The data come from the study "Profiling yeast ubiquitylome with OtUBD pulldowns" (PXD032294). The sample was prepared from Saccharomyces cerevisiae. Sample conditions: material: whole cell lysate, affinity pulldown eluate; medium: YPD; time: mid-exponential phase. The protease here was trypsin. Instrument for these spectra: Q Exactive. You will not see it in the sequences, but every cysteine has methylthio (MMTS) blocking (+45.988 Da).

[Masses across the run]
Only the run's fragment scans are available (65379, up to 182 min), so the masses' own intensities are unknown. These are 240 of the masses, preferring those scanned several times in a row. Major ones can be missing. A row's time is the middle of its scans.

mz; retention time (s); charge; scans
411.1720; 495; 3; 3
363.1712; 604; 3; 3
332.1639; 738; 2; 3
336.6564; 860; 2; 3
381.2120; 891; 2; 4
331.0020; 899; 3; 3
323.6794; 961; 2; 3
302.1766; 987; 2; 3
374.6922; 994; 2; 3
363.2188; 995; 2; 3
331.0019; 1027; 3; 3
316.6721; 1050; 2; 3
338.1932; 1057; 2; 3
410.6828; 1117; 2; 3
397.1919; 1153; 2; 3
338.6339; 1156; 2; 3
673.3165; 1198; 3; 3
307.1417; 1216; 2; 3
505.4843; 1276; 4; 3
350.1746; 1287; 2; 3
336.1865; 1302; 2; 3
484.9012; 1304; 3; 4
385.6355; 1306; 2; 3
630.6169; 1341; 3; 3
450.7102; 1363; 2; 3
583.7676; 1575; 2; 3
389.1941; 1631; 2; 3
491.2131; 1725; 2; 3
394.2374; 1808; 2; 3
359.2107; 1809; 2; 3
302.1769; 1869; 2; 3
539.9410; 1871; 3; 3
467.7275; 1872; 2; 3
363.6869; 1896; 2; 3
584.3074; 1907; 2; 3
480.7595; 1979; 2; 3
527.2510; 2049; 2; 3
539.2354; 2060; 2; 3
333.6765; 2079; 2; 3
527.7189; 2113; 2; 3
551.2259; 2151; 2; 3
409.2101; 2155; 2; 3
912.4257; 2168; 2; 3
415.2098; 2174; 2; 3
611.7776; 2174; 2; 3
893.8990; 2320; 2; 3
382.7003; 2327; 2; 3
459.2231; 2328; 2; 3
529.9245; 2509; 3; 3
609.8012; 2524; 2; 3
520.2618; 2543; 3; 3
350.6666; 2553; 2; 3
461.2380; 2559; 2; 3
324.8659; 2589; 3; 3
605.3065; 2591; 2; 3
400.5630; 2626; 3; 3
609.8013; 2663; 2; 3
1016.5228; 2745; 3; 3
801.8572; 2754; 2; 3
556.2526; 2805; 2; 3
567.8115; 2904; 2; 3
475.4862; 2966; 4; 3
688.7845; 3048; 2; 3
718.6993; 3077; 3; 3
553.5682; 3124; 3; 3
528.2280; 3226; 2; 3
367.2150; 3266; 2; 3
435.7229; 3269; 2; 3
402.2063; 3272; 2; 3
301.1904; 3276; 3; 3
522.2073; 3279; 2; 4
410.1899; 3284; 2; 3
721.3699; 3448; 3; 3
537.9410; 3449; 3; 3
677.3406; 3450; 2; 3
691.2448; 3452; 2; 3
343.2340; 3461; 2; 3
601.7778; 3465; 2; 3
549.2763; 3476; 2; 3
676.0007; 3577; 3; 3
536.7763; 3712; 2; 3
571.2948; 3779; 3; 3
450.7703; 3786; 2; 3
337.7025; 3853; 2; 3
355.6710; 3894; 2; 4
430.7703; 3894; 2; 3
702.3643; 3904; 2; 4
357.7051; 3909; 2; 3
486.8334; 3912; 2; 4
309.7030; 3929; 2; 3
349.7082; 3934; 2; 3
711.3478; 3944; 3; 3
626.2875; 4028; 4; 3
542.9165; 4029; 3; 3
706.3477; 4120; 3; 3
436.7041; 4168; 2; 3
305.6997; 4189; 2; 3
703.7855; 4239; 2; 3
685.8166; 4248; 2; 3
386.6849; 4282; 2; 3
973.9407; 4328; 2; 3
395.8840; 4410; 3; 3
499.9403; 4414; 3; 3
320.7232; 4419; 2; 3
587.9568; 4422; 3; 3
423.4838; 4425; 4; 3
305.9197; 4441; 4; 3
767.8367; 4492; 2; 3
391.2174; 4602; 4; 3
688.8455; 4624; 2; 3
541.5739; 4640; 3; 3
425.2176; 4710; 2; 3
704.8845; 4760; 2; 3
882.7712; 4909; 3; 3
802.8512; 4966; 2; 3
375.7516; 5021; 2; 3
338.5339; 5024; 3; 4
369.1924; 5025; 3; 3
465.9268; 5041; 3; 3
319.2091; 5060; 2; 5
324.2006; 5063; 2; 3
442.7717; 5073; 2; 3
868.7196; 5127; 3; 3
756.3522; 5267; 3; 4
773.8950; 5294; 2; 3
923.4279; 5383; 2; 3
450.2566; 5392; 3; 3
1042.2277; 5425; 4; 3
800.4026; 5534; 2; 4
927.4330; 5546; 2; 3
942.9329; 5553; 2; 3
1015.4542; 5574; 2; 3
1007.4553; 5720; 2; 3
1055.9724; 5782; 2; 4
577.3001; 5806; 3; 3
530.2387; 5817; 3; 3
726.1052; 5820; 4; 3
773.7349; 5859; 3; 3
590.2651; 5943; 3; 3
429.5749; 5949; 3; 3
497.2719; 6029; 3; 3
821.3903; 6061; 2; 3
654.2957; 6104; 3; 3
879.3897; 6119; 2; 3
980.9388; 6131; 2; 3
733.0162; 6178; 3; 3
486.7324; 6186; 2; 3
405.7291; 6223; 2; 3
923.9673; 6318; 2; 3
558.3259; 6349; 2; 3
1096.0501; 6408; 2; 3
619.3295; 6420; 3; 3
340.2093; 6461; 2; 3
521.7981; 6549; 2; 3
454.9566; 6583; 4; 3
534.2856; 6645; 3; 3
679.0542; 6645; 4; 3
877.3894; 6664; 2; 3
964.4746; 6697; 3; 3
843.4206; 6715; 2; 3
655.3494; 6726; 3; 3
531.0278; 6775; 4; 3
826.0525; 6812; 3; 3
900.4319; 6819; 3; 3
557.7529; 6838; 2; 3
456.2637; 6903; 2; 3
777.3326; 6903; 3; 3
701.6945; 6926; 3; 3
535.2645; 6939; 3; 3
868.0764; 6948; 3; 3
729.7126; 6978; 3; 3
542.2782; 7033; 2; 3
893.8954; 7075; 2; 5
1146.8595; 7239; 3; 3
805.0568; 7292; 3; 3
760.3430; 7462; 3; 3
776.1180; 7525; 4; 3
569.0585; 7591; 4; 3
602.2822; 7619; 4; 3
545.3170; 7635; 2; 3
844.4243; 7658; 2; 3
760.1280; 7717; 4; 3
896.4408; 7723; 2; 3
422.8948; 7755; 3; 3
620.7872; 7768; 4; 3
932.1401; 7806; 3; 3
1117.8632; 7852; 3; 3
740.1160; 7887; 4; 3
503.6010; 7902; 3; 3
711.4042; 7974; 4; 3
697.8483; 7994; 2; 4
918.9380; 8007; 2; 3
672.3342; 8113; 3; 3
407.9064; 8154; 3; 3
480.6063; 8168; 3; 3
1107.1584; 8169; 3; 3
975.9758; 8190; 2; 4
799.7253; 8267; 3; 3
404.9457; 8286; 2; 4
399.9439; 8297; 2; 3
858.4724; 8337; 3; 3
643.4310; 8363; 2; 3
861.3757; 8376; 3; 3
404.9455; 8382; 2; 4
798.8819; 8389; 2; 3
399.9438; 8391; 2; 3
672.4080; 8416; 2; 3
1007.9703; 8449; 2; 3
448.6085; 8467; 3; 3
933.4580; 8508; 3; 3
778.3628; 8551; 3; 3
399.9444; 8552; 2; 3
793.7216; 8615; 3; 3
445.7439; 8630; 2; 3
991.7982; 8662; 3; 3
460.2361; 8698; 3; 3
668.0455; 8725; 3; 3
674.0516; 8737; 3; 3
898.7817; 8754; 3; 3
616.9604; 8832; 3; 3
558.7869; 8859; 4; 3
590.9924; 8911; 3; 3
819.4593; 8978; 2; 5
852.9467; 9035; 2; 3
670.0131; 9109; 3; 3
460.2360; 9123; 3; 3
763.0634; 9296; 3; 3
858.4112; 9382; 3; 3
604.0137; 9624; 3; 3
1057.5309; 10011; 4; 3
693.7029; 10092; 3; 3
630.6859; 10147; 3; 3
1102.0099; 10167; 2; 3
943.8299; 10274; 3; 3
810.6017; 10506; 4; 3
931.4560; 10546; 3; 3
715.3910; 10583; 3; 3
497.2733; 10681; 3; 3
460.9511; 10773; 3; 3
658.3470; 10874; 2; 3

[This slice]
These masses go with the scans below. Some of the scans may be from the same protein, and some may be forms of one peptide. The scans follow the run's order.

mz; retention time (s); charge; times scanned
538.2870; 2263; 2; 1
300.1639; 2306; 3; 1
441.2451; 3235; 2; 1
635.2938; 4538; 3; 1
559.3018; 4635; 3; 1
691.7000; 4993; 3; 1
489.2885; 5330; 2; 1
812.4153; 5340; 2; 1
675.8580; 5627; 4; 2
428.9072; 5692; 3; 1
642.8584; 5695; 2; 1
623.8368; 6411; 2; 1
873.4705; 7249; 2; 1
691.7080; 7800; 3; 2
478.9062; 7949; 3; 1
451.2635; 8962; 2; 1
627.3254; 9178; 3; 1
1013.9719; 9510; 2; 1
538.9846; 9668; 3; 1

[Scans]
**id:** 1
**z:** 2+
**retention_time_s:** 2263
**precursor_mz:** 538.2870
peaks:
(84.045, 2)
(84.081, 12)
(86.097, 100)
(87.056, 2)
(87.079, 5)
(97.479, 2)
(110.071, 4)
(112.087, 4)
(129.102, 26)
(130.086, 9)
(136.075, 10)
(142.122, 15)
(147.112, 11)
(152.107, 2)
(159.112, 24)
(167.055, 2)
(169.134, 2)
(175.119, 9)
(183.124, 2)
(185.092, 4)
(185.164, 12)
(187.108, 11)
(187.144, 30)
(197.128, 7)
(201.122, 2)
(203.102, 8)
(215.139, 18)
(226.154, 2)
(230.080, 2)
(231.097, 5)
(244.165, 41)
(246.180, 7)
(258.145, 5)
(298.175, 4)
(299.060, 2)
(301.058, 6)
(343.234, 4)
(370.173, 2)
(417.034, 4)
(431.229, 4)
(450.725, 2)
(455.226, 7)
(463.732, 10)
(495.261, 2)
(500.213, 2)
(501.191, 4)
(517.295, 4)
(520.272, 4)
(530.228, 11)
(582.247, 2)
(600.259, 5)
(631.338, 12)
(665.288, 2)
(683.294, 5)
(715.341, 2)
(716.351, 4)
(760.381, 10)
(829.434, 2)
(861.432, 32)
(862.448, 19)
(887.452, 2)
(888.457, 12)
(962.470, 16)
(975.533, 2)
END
What it could be:
1. ITTENSSVPK - 99%
Assigned peaks: 147.112 is y(1) +K | 244.165 is y(2) +P | 343.234 is y(3) +V | 517.295 is y(5) +SS | 631.338 is y(6) +N | 760.381 is y(7) +E | 861.432 is y(8) +T | 962.470 is y(9) +T | 215.139 is b(2) +IT | 129.102 is y(1)-H2O | 130.086 is y(1)-NH3 | 226.154 is y(2)-H2O | 197.128 is b(2)-H2O | 298.175 is b(3)-H2O | 187.144 is a(2) | 159.112 is int SV-CO | 185.092 is int TT-H2O | 187.108 is int SV | 203.102 is int TT | 231.097 is int TE | 84.045 is imm(E-H2O) | 84.081 is imm(K-NH3) | 86.097 is imm(L/I) | 87.056 is imm(N)

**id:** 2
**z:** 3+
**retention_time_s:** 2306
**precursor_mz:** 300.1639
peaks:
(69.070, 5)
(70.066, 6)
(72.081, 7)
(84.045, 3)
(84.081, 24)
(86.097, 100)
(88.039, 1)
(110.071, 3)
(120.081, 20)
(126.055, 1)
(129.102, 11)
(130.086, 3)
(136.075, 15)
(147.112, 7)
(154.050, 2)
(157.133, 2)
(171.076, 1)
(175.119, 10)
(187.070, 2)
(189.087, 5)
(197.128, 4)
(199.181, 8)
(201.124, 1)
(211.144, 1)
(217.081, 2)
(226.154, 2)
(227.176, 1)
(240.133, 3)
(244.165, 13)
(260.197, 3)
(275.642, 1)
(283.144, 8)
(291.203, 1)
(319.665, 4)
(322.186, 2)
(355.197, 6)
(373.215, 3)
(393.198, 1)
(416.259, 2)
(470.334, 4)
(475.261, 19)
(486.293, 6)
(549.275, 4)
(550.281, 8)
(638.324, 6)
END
What it could be:
1. IFYGKDR - 95%
Assigned peaks: 175.119 is y(1) +R | 475.261 is y(4) +GKD | 638.324 is y(5) +Y | 319.665 is y(5)(2+) | 393.198 is y(6)(2+) +F | 84.081 is imm(K-NH3) | 86.097 is imm(L/I) | 88.039 is imm(D) | 120.081 is imm(F) | 136.075 is imm(Y)

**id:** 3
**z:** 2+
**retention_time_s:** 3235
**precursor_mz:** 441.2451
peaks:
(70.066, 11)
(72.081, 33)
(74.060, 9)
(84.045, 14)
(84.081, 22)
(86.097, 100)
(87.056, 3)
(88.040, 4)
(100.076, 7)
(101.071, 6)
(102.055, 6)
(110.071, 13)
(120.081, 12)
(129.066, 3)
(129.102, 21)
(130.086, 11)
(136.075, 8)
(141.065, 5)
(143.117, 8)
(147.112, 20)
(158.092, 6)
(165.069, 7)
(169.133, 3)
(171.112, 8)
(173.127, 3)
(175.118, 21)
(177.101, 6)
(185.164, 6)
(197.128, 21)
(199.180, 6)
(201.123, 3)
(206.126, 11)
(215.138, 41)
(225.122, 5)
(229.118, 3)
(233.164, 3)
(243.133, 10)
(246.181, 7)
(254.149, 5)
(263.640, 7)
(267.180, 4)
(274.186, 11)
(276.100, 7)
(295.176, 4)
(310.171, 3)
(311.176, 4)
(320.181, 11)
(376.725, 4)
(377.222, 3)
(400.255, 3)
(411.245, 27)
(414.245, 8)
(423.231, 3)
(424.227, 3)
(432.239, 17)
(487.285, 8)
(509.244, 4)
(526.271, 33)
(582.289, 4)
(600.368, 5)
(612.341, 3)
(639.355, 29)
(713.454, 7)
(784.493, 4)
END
What it could be:
1. ELLDHVR - 99%
Assigned peaks: 175.118 is y(1) +R | 274.186 is y(2) +V | 411.245 is y(3) +H | 526.271 is y(4) +D | 263.640 is y(4)(2+) | 639.355 is y(5) +L | 320.181 is y(5)(2+) | 376.725 is y(6)(2+) +L | 243.133 is b(2) +EL | 158.092 is y(1)-NH3 | 509.244 is y(4)-NH3 | 311.176 is y(5)-H2O(2+) | 225.122 is b(2)-H2O | 102.055 is a(1) | 215.138 is a(2) | 432.239 is prec-H2O(2+) | 201.123 is int LD-CO | 229.118 is int LD | 72.081 is imm(V) | 84.045 is imm(E-H2O) | 86.097 is imm(L/I) | 88.040 is imm(D) | 110.071 is imm(H)

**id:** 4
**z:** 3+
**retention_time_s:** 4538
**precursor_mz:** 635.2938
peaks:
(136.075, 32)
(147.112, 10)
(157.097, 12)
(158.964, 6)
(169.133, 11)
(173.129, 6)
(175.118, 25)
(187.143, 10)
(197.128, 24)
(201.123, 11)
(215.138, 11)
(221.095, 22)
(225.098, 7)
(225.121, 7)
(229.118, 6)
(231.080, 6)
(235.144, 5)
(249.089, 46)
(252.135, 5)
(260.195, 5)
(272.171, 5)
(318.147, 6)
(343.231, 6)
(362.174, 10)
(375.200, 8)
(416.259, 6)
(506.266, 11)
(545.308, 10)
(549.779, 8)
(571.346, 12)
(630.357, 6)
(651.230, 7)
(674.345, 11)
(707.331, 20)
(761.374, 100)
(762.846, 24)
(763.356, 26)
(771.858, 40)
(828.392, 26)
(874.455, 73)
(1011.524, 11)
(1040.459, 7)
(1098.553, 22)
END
What it could be:
1. M[Oxidation]TIEGEESHLSEEQLR - 99%
Assigned peaks: 175.118 is y(1) +R | 416.259 is y(3) +QL | 545.308 is y(4) +E | 674.345 is y(5) +E | 761.374 is y(6) +S | 874.455 is y(7) +L | 1011.524 is y(8) +H | 506.266 is y(8)(2+) | 1098.553 is y(9) +S | 549.779 is y(9)(2+) | 707.331 is y(12)(2+) +GEE | 771.858 is y(13)(2+) +E | 828.392 is y(14)(2+) +I | 249.089 is b(2) +M[Oxidation]T | 362.174 is b(3) +I | 762.846 is y(13)-H2O(2+) | 231.080 is b(2)-H2O | 221.095 is a(2) | 173.129 is int LS-CO | 187.143 is int TI-CO | 197.128 is int TI-H2O | 201.123 is int LS | 215.138 is int TI | 225.098 is int SH

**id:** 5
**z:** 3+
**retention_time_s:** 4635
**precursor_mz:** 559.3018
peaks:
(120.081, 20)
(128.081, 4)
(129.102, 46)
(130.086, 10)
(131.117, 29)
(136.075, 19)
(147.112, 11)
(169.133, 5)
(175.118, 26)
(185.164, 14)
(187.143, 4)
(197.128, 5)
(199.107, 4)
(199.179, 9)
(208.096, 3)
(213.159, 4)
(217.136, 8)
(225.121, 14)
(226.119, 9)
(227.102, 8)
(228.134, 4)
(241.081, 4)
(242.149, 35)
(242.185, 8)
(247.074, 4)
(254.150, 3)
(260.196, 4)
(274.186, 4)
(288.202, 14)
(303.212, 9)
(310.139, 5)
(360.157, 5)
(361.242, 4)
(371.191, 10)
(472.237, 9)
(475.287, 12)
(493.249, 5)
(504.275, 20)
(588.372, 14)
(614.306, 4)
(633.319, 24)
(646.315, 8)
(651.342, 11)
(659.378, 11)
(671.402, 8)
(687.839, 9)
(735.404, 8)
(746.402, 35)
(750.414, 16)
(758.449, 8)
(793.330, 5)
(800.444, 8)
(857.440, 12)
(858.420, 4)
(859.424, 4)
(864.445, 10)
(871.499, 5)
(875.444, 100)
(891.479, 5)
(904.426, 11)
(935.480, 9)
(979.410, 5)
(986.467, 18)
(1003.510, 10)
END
What it could be:
1. IKTPETAAEM[Oxidation]INTIK - 90%
Assigned peaks: 147.112 is y(1) +K | 260.196 is y(2) +I | 361.242 is y(3) +T | 475.287 is y(4) +N | 588.372 is y(5) +I | 735.404 is y(6) +M[Oxidation] | 864.445 is y(7) +E | 935.480 is y(8) +A | 242.185 is b(2) +IK | 129.102 is y(1)-H2O | 130.086 is y(1)-NH3 | 671.402 is y(6)-CH4SO | 800.444 is y(7)-CH4SO

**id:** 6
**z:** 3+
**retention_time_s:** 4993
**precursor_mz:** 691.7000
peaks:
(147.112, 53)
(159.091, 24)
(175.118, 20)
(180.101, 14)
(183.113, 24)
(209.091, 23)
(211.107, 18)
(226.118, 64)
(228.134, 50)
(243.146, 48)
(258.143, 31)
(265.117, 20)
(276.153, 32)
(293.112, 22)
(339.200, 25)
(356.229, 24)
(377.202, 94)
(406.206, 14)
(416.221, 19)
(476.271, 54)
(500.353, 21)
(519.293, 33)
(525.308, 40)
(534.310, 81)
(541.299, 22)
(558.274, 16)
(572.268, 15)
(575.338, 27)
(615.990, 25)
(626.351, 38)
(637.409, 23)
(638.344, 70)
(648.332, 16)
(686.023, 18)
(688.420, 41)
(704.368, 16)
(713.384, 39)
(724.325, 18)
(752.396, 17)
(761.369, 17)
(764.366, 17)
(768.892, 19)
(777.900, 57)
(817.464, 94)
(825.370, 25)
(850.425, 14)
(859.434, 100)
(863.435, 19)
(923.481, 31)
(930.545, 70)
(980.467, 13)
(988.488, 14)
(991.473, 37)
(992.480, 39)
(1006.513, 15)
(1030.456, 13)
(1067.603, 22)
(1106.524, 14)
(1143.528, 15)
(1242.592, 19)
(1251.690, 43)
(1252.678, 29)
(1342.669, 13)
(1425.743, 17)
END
What it could be:
1. INKYESSPSHIELVVTEK - 99%
Assigned peaks: 147.112 is y(1) +K | 276.153 is y(2) +E | 377.202 is y(3) +T | 476.271 is y(4) +V | 575.338 is y(5) +V | 688.420 is y(6) +L | 817.464 is y(7) +E | 930.545 is y(8) +I | 1067.603 is y(9) +H | 534.310 is y(9)(2+) | 1251.690 is y(11) +PS | 626.351 is y(11)(2+) | 1425.743 is y(13) +SS | 713.384 is y(13)(2+) | 777.900 is y(14)(2+) +E | 859.434 is y(15)(2+) +Y | 923.481 is y(16)(2+) +K | 615.990 is y(16)(3+) | 228.134 is b(2) +IN | 356.229 is b(3) +K | 519.293 is b(4) +Y | 648.332 is b(5) +E | 1143.528 is b(10) | 572.268 is b(10)(2+) | 258.143 is y(2)-H2O | 180.101 is y(3)-H2O(2+) | 525.308 is y(9)-H2O(2+) | 704.368 is y(13)-H2O(2+) | 768.892 is y(14)-H2O(2+) | 850.425 is y(15)-H2O(2+) | 211.107 is b(2)-NH3 | 339.200 is b(3)-NH3 | 686.023 is prec-NH3(3+) | 243.146 is int NK | 265.117 is int YE-CO | 293.112 is int YE | 406.206 is int NKY

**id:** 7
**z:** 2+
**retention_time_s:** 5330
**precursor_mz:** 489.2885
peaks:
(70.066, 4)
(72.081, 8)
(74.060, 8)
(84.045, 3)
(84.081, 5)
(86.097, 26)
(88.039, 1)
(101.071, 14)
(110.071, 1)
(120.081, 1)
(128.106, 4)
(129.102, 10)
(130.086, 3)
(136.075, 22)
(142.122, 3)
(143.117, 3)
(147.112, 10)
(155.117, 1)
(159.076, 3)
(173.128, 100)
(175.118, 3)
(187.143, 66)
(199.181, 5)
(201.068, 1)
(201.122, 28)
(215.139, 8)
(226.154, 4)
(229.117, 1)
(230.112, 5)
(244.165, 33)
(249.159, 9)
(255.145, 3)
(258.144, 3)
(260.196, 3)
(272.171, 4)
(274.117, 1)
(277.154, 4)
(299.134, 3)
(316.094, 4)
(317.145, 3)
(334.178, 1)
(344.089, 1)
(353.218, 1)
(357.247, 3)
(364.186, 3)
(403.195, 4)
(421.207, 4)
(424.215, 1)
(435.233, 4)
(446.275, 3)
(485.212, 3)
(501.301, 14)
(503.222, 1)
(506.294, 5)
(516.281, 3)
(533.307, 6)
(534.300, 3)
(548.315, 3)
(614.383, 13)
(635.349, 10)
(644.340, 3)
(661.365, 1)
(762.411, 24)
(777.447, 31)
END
What it could be:
1. TVYLGSLPK - 99%
Assigned peaks: 147.112 is y(1) +K | 244.165 is y(2) +P | 357.247 is y(3) +L | 501.301 is y(5) +GS | 614.383 is y(6) +L | 777.447 is y(7) +Y | 201.122 is b(2) +TV | 364.186 is b(3) +Y | 129.102 is y(1)-H2O | 130.086 is y(1)-NH3 | 226.154 is y(2)-H2O | 516.281 is b(5)-H2O | 74.060 is a(1) | 173.128 is a(2) | 249.159 is int YL-CO | 258.144 is int LGS | 277.154 is int YL | 334.178 is int YLG | 421.207 is int YLGS | 70.066 is imm(P) | 72.081 is imm(V) | 84.081 is imm(K-NH3) | 86.097 is imm(L/I) | 136.075 is imm(Y)

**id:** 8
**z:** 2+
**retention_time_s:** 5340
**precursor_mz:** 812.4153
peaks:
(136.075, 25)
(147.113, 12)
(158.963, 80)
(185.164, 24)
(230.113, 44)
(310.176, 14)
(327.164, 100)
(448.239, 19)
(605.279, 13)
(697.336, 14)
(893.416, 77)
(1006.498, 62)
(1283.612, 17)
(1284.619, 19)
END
What it could be:
1. VLQNYLTNTESVDK - 90%
Assigned peaks: 147.113 is y(1) +K | 448.239 is y(4) +SVD | 893.416 is y(8) | 1006.498 is y(9) +L | 1283.612 is y(11) +NY | 697.336 is y(12)-H2O(2+) | 185.164 is a(2) | 136.075 is imm(Y) | 1284.619 is y(11) iso1

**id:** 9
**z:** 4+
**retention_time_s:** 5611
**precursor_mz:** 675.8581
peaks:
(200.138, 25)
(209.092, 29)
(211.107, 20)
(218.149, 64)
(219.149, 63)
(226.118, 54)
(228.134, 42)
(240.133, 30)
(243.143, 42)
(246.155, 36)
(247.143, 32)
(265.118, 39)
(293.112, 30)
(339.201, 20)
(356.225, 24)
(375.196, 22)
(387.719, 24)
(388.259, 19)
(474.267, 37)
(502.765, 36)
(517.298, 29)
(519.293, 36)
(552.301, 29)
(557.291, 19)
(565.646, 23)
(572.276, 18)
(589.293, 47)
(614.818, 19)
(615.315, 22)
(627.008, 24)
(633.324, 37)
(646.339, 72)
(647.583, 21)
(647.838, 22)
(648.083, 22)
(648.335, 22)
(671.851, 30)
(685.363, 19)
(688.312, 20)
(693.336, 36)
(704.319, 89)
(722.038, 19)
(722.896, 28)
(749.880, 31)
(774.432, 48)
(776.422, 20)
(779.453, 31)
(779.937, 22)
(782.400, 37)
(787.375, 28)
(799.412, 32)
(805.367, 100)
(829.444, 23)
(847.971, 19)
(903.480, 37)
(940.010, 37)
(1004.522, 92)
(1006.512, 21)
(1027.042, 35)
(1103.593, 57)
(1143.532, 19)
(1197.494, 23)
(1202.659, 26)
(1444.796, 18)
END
Compared with scan 6, this peptide measures about 627.33 Da heavier. Shared peaks include that scan's b(2), b(3), b(4), b(5), b(10) and b(10)(2+). Shifted by that mass: scan 6's y(1) to 774.432 (y(7) here), y(2) to 903.480 (y(8) here), y(3) to 1004.522 (y(9) here), y(4) to 1103.593 (y(10) here), y(5) to 1202.659 (y(11) here).
What it could be:
1. INKYESSPSHIELVVTEKEEAVAK - 99%
Assigned peaks: 218.149 is y(2) +AK | 388.259 is y(4) +AV | 517.298 is y(5) +E | 646.339 is y(6) +E | 774.432 is y(7) +K | 387.719 is y(7)(2+) | 903.480 is y(8) +E | 1004.522 is y(9) +T | 502.765 is y(9)(2+) | 1103.593 is y(10) +V | 552.301 is y(10)(2+) | 1202.659 is y(11) +V | 1444.796 is y(13) +EL | 722.896 is y(13)(2+) | 847.971 is y(15)(2+) +HI | 565.646 is y(15)(3+) | 940.010 is y(17)(2+) +PS | 627.008 is y(17)(3+) | 1027.042 is y(19)(2+) +SS | 782.400 is y(21)(3+) +YE | 647.583 is y(23)(4+) +NK | 228.134 is b(2) +IN | 356.225 is b(3) +K | 519.293 is b(4) +Y | 648.335 is b(5) +E | 1143.532 is b(10) | 572.276 is b(10)(2+) | 693.336 is b(12)(2+) +IE | 749.880 is b(13)(2+) +L | 799.412 is b(14)(2+) +V | 211.107 is b(2)-NH3 | 339.201 is b(3)-NH3 | 805.367 is b(7)-NH3 | 200.138 is a(2) | 243.143 is int NK | 265.118 is int YE-CO | 293.112 is int YE | 647.838 is y(23)(4+) iso1 | 648.083 is y(23)(4+) iso2

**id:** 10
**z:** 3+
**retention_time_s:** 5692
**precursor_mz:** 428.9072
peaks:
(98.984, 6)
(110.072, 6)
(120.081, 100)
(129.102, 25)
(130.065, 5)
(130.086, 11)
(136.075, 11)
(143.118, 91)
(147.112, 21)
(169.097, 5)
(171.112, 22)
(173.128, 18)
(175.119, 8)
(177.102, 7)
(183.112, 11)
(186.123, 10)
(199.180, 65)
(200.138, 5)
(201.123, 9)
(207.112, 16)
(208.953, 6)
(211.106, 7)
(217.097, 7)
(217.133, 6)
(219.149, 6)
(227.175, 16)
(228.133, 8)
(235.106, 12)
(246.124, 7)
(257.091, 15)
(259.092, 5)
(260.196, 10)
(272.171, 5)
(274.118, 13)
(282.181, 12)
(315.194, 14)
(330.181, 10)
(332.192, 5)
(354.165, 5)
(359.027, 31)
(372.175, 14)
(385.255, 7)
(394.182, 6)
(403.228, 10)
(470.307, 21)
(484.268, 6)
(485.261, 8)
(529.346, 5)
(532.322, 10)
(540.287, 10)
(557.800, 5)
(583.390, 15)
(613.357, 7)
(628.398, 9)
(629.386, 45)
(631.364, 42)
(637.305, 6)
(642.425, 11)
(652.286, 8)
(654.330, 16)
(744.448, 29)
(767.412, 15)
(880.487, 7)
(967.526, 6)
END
What it could be:
1. AVFSLLNHAANK - 99%
Assigned peaks: 147.112 is y(1) +K | 332.192 is y(3) +AN | 403.228 is y(4) +A | 540.287 is y(5) +H | 654.330 is y(6) +N | 767.412 is y(7) +L | 967.526 is y(9) +SL | 484.268 is y(9)(2+) | 557.800 is y(10)(2+) +F | 171.112 is b(2) +AV | 129.102 is y(1)-H2O | 130.086 is y(1)-NH3 | 637.305 is y(6)-NH3 | 143.118 is a(2) | 394.182 is int NHAA | 110.072 is imm(H) | 120.081 is imm(F)

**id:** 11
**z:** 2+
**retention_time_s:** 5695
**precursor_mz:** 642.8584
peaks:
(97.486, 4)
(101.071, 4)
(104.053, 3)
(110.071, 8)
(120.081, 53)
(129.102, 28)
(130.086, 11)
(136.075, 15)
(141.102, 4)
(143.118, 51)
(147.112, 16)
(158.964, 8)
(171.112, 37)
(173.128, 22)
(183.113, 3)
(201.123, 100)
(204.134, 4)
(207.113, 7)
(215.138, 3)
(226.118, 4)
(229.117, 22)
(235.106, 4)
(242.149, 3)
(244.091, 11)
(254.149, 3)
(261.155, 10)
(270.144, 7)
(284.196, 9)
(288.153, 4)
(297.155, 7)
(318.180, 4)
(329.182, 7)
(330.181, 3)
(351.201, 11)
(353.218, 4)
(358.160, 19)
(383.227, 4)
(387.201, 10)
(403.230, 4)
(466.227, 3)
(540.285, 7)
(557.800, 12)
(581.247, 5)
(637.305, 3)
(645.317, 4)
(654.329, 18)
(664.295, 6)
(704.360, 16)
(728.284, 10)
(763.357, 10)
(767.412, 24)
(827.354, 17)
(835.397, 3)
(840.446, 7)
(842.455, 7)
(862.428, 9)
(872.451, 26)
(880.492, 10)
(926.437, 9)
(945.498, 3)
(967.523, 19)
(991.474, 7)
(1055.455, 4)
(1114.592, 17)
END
The same neutral mass as scan 10, at another charge and at about the same time. Shared peaks include that scan's b(2), y(1), y(4), y(5), y(6), y(7), y(9) and y(10)(2+).
What it could be:
1. AVFSLLNHAANK - 99%
Assigned peaks: 147.112 is y(1) +K | 261.155 is y(2) +N | 403.230 is y(4) +AA | 540.285 is y(5) +H | 654.329 is y(6) +N | 767.412 is y(7) +L | 880.492 is y(8) +L | 967.523 is y(9) +S | 1114.592 is y(10) +F | 557.800 is y(10)(2+) | 171.112 is b(2) +AV | 318.180 is b(3) +F | 129.102 is y(1)-H2O | 130.086 is y(1)-NH3 | 637.305 is y(6)-NH3 | 387.201 is b(4)-H2O | 143.118 is a(2) | 110.071 is imm(H) | 120.081 is imm(F)

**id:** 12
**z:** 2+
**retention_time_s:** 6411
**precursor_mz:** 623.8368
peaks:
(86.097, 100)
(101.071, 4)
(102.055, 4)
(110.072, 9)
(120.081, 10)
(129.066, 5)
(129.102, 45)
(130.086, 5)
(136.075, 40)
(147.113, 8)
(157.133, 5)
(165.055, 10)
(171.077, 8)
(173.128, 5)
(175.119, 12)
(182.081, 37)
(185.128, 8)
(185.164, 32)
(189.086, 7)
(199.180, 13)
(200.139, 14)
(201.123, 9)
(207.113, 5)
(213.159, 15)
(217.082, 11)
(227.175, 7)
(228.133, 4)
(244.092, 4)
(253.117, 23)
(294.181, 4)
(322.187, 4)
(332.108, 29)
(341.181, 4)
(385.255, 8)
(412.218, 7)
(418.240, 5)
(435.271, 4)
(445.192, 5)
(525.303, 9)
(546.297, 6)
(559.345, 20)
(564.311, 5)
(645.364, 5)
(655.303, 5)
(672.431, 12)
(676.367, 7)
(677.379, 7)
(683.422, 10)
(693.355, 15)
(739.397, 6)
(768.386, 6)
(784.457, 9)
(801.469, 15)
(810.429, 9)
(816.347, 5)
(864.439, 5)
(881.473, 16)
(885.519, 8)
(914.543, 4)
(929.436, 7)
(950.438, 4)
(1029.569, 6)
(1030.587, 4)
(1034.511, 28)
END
What it could be:
1. VICTTGQIPIR - 90%
Assigned peaks: 175.119 is y(1) +R | 385.255 is y(3) +PI | 683.422 is y(6) +GQI | 885.519 is y(8) +TT | 1034.511 is y(9) +C | 213.159 is b(2) +VI | 445.192 is b(4)-H2O | 185.164 is a(2) | 86.097 is imm(L/I) | 101.071 is imm(Q)
Probably mixed in: TDDLELPTTLK/2 at m/z 623.33, with 147.113 is y(1) | 217.082 is b(2) | 332.108 is b(3) | 559.345 is y(5) | 672.431 is y(6) | 801.469 is y(7)

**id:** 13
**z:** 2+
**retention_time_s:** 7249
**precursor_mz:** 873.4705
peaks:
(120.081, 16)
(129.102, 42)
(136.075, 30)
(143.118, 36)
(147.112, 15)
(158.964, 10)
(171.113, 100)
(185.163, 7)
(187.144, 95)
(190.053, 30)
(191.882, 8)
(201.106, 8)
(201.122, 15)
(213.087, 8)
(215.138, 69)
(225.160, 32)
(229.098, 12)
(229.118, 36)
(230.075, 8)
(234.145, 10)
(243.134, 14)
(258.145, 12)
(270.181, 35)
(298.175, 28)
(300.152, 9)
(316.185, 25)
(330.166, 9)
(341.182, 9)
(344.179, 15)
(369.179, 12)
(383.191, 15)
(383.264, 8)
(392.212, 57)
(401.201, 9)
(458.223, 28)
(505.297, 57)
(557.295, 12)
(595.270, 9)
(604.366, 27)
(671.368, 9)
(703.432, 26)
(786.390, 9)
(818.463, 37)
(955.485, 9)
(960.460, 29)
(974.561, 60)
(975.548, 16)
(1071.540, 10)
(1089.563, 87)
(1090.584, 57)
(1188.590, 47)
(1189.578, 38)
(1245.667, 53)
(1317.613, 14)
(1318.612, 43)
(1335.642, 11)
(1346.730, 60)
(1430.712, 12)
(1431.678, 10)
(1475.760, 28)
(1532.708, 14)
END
What it could be: no reliable match
Some peaks fit a peptide that may have been co-isolated: VAVETGVDGVDVVIGTSK/2 at m/z 872.97, with 147.112 is y(1) | 171.113 is b(2) | 234.145 is y(2) | 270.181 is b(3) | 392.212 is y(4) | 505.297 is y(5) | 557.295 is b(6) | 604.366 is y(6) | 703.432 is y(7) | 818.463 is y(8) | 1245.667 is y(13) | 1475.760 is y(15)

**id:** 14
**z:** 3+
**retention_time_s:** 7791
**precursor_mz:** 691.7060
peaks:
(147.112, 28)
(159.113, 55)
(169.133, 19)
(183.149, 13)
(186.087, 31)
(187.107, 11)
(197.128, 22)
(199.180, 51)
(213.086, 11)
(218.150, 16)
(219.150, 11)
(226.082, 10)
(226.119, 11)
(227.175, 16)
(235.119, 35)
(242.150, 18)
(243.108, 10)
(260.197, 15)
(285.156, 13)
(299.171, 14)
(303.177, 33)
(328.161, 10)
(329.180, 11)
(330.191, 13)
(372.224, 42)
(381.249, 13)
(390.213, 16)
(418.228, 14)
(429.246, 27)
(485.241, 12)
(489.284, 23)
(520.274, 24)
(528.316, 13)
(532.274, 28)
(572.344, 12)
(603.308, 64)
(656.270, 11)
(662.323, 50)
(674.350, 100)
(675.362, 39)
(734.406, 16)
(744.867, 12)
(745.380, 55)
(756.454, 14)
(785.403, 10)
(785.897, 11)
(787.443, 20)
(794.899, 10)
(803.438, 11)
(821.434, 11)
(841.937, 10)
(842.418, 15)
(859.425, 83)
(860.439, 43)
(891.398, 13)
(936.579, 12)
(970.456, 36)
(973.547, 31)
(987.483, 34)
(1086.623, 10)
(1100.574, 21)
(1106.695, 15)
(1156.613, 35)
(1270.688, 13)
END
What it could be:
1. SVK[Glutaryl]FVQGLLQNAAANAEAK - 85%
Assigned peaks: 147.112 is y(1) +K | 218.150 is y(2) +A | 418.228 is y(4) +AE | 532.274 is y(5) +N | 603.308 is y(6) +A | 674.350 is y(7) +A | 745.380 is y(8) +A | 859.425 is y(9) +N | 987.483 is y(10) +Q | 1100.574 is y(11) +L | 1270.688 is y(13) +GL | 187.107 is b(2) +SV | 675.362 is b(5) +K[Glutaryl]FV | 803.438 is b(6) +Q | 860.439 is b(7) +G | 973.547 is b(8) +L | 1086.623 is b(9) +L | 329.180 is y(3)-H2O | 970.456 is y(10)-NH3 | 485.241 is y(10)-H2O(2+) | 159.113 is a(2) | 186.087 is int QG | 199.180 is int LL-CO | 227.175 is int LL | 242.150 is int LQ | 243.108 is int QN | 285.156 is int VQG | 299.171 is int QGL | 328.161 is int NAAA

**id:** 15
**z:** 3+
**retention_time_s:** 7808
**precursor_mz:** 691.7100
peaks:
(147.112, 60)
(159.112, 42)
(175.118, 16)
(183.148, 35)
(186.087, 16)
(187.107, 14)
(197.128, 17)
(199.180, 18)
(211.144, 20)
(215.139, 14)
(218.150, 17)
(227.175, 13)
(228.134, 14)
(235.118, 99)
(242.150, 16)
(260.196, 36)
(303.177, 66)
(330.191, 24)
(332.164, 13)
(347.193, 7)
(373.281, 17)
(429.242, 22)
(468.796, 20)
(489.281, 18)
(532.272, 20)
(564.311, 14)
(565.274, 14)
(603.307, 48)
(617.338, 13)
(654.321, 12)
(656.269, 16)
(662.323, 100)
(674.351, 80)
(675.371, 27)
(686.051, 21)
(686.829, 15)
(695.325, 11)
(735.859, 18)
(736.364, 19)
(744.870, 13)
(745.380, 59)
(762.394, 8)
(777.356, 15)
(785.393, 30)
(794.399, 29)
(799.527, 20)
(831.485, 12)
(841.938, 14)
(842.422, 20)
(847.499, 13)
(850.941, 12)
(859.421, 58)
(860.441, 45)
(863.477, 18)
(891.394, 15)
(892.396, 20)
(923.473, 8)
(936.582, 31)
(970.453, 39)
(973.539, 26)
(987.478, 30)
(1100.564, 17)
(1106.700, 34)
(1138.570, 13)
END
Same precursor as scan 14 and at about the same time. A modification may sit on another residue here, which would move the fragments between the two sites. The peaks in common include that scan's y(2), y(5), y(6), y(7), y(8), y(9), y(10) and y(11).
What it could be:
1. SVK[GG]FVQGLLQNAAANAEAK - 90%
Assigned peaks: 147.112 is y(1) +K | 218.150 is y(2) +A | 347.193 is y(3) +E | 532.272 is y(5) +NA | 603.307 is y(6) +A | 674.351 is y(7) +A | 745.380 is y(8) +A | 859.421 is y(9) +N | 987.478 is y(10) +Q | 1100.564 is y(11) +L | 187.107 is b(2) +SV | 429.242 is b(3) +K[GG] | 675.371 is b(5) +FV | 973.539 is b(8) +QGL | 970.453 is y(10)-NH3 | 159.112 is a(2) | 489.281 is int VK[GG]F | 617.338 is int K[GG]FVQ

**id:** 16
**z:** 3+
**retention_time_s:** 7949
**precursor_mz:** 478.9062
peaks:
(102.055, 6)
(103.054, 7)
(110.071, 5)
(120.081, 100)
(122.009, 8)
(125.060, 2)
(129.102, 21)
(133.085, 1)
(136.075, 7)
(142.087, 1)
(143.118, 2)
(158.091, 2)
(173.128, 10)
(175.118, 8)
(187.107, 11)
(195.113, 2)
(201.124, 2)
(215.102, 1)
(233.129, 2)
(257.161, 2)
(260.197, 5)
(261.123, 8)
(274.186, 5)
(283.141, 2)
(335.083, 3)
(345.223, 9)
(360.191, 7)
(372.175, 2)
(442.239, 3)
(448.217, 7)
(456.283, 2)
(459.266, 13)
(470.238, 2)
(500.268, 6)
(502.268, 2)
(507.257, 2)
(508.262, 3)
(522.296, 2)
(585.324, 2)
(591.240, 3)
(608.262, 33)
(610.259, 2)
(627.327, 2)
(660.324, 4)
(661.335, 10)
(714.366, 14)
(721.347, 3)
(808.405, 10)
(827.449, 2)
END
What it could be:
1. DVKIEEICNAVR - 99%
Assigned peaks: 175.118 is y(1) +R | 274.186 is y(2) +V | 345.223 is y(3) +A | 459.266 is y(4) +N | 608.262 is y(5) +C | 721.347 is y(6) +I | 215.102 is b(2) +DV | 456.283 is b(4) +KI | 585.324 is b(5) +E | 714.366 is b(6) +E | 827.449 is b(7) +I | 158.091 is y(1)-NH3 | 257.161 is y(2)-NH3 | 442.239 is y(4)-NH3 | 591.240 is y(5)-NH3 | 187.107 is a(2) | 335.083 is int CNA | 372.175 is int IEE | 500.268 is int KIEE | 102.055 is imm(E)

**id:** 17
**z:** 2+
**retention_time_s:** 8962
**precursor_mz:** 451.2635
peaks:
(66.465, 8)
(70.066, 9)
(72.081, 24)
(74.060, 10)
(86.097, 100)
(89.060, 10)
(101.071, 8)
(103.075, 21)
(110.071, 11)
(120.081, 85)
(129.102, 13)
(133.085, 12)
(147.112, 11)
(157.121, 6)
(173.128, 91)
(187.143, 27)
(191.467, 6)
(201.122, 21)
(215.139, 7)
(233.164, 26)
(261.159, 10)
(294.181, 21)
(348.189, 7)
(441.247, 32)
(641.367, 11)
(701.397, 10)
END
What it could be:
1. TVFLFFK - 80%
Assigned peaks: 147.112 is y(1) +K | 294.181 is y(2) +F | 441.247 is y(3) +F | 701.397 is y(5) +FL | 201.122 is b(2) +TV | 348.189 is b(3) +F | 129.102 is y(1)-H2O | 74.060 is a(1) | 173.128 is a(2) | 233.164 is int FL-CO | 261.159 is int FL | 72.081 is imm(V) | 86.097 is imm(L/I) | 120.081 is imm(F)

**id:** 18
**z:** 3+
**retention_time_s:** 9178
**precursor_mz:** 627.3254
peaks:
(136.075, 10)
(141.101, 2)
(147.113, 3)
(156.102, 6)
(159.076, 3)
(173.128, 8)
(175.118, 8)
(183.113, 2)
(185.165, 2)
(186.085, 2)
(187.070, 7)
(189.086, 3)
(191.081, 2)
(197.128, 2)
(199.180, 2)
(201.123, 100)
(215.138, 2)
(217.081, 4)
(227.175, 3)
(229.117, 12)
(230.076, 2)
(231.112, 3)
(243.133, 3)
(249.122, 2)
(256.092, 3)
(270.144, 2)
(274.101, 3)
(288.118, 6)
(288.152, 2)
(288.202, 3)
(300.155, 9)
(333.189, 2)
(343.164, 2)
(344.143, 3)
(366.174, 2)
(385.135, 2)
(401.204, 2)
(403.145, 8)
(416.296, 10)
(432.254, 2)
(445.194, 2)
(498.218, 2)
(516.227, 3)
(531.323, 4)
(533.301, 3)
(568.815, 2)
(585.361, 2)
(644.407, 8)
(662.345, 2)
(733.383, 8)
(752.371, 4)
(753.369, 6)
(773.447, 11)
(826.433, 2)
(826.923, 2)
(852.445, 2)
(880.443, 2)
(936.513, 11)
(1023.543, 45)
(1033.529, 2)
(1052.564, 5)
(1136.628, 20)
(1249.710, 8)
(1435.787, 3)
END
What it could be:
1. DIDTGELLSYEIDKLR - 99%
Assigned peaks: 175.118 is y(1) +R | 288.202 is y(2) +L | 416.296 is y(3) +K | 531.323 is y(4) +D | 644.407 is y(5) +I | 773.447 is y(6) +E | 936.513 is y(7) +Y | 1023.543 is y(8) +S | 1136.628 is y(9) +L | 568.815 is y(9)(2+) | 1249.710 is y(10) +L | 1435.787 is y(12) +GE | 826.433 is y(14)(2+) +DT | 229.117 is b(2) +DI | 344.143 is b(3) +D | 445.194 is b(4) +T | 201.123 is a(2) | 159.076 is int TG | 187.070 is int GE | 189.086 is int DT-CO | 199.180 is int LL-CO | 215.138 is int EL-CO | 217.081 is int DT | 227.175 is int LL | 243.133 is int EL | 256.092 is int DTG-H2O | 274.101 is int DTG | 288.118 is int TGE | 300.155 is int GEL | 401.204 is int TGEL | 403.145 is int DTGE | 136.075 is imm(Y)

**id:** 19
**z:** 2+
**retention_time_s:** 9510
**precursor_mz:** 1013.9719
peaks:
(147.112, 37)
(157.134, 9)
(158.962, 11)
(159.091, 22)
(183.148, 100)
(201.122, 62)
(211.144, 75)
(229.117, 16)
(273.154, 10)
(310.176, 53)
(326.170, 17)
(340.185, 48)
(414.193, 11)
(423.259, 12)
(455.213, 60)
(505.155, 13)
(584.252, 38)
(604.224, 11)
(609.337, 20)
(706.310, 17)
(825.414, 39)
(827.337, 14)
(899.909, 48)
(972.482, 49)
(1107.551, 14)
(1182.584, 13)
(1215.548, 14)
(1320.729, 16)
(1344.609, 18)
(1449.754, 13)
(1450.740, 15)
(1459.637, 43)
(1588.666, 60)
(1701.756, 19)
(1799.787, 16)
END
What it could be:
1. DIPLEDENEFSEWLYK - 99%
Assigned peaks: 147.112 is y(1) +K | 310.176 is y(2) +Y | 423.259 is y(3) +L | 609.337 is y(4) +W | 825.414 is y(6) +SE | 972.482 is y(7) +F | 1344.609 is y(10) +ENE | 1459.637 is y(11) +D | 1588.666 is y(12) +E | 1701.756 is y(13) +L | 899.909 is y(14)(2+) +P | 229.117 is b(2) +DI | 326.170 is b(3) +P | 201.122 is a(2) | 183.148 is int IP-CO | 211.144 is int IP | 340.185 is int PLE | 455.213 is int PLED | 584.252 is int PLEDE | 159.091 is imm(W)

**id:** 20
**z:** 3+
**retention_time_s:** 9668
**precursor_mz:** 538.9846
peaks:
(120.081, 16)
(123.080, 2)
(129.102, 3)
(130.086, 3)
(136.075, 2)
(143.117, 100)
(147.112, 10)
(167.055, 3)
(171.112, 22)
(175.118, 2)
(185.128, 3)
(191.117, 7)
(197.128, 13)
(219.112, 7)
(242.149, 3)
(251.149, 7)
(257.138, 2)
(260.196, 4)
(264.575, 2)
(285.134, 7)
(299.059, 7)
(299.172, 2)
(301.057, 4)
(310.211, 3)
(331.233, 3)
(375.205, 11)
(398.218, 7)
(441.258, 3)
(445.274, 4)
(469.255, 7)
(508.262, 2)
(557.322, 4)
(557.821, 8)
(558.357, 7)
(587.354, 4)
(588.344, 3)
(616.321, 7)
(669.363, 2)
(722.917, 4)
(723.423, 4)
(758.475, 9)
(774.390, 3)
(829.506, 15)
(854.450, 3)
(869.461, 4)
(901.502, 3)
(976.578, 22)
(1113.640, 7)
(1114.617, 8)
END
What it could be:
1. GIAFIHFASILNAIK - 99%
Assigned peaks: 147.112 is y(1) +K | 260.196 is y(2) +I | 331.233 is y(3) +A | 445.274 is y(4) +N | 558.357 is y(5) +L | 758.475 is y(7) +SI | 829.506 is y(8) +A | 976.578 is y(9) +F | 1113.640 is y(10) +H | 557.322 is y(10)(2+) | 722.917 is y(13)(2+) +AFI | 171.112 is b(2) +GI | 242.149 is b(3) +A | 129.102 is y(1)-H2O | 130.086 is y(1)-NH3 | 669.363 is b(13)-H2O(2+) | 143.117 is a(2) | 185.128 is int IA | 191.117 is int AF-CO | 219.112 is int AF | 251.149 is int IH | 257.138 is int HF-CO | 285.134 is int HF | 299.172 is int LNA | 398.218 is int FIH | 469.255 is int AFIH | 120.081 is imm(F) | 723.423 is y(13)(2+) iso1

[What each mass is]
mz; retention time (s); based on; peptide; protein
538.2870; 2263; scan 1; ITTENSSVPK; CST26
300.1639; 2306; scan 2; IFYGKDR; MRN1
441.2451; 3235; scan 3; ELLDHVR; MRN1
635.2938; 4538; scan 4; M[Oxidation]TIEGEESHLSEEQLR; MRN1
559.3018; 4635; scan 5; IKTPETAAEM[Oxidation]INTIK; GCN3
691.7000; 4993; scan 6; INKYESSPSHIELVVTEK; RPL17A (or a close relative)
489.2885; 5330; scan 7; TVYLGSLPK; MRN1
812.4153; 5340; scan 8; VLQNYLTNTESVDK; DCK1
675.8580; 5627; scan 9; INKYESSPSHIELVVTEKEEAVAK; RPL17A (or a close relative)
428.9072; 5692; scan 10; AVFSLLNHAANK; GCN3
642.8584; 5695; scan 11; AVFSLLNHAANK; GCN3
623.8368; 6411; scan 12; VICTTGQIPIR; RAD53
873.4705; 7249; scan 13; unlabelled; -
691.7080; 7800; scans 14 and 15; SVK[GG]FVQGLLQNAAANAEAK; RPL17A (or a close relative)
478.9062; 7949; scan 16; DVKIEEICNAVR; MRN1
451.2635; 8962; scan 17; TVFLFFK (uncertain); DCK1, if the peptide is right
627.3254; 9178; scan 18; DIDTGELLSYEIDKLR; DCK1
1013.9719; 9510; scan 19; DIPLEDENEFSEWLYK; CST26
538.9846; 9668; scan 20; GIAFIHFASILNAIK; MRN1

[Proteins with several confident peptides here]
- Scans 1 and 19: 2 peptides of 2-acyl-1-lysophosphatidylinositol acyltransferase (CST26, P38226). These scans cover residues 77-86 and 320-335 of its 397 residues.
- Scans 2, 3, 4, 7, 16 and 20: 6 peptides of RNA-binding protein MRN1 (MRN1, Q08925). These scans cover residues 216-222, 299-314, 333-347, 364-370 and 432-452 of its 612 residues.
- Scans 5, 10 and 11: 2 peptides of Translation initiation factor eIF2B subunit alpha (GCN3, P14741). These scans cover residues 36-50 and 134-145 of its 305 residues.
- Scans 6, 9, 14 and 15: 3 peptides of Large ribosomal subunit protein uL22A (RPL17A, P05740). These scans cover residues 87-105 and 136-159 of its 184 residues. Each could also come from a close relative.
- Scans 8 and 18: 2 peptides of DOCK-like protein 1 (DCK1, Q06409). These scans cover residues 272-287 and 960-973 of its 1932 residues. Scan 17 may belong here too.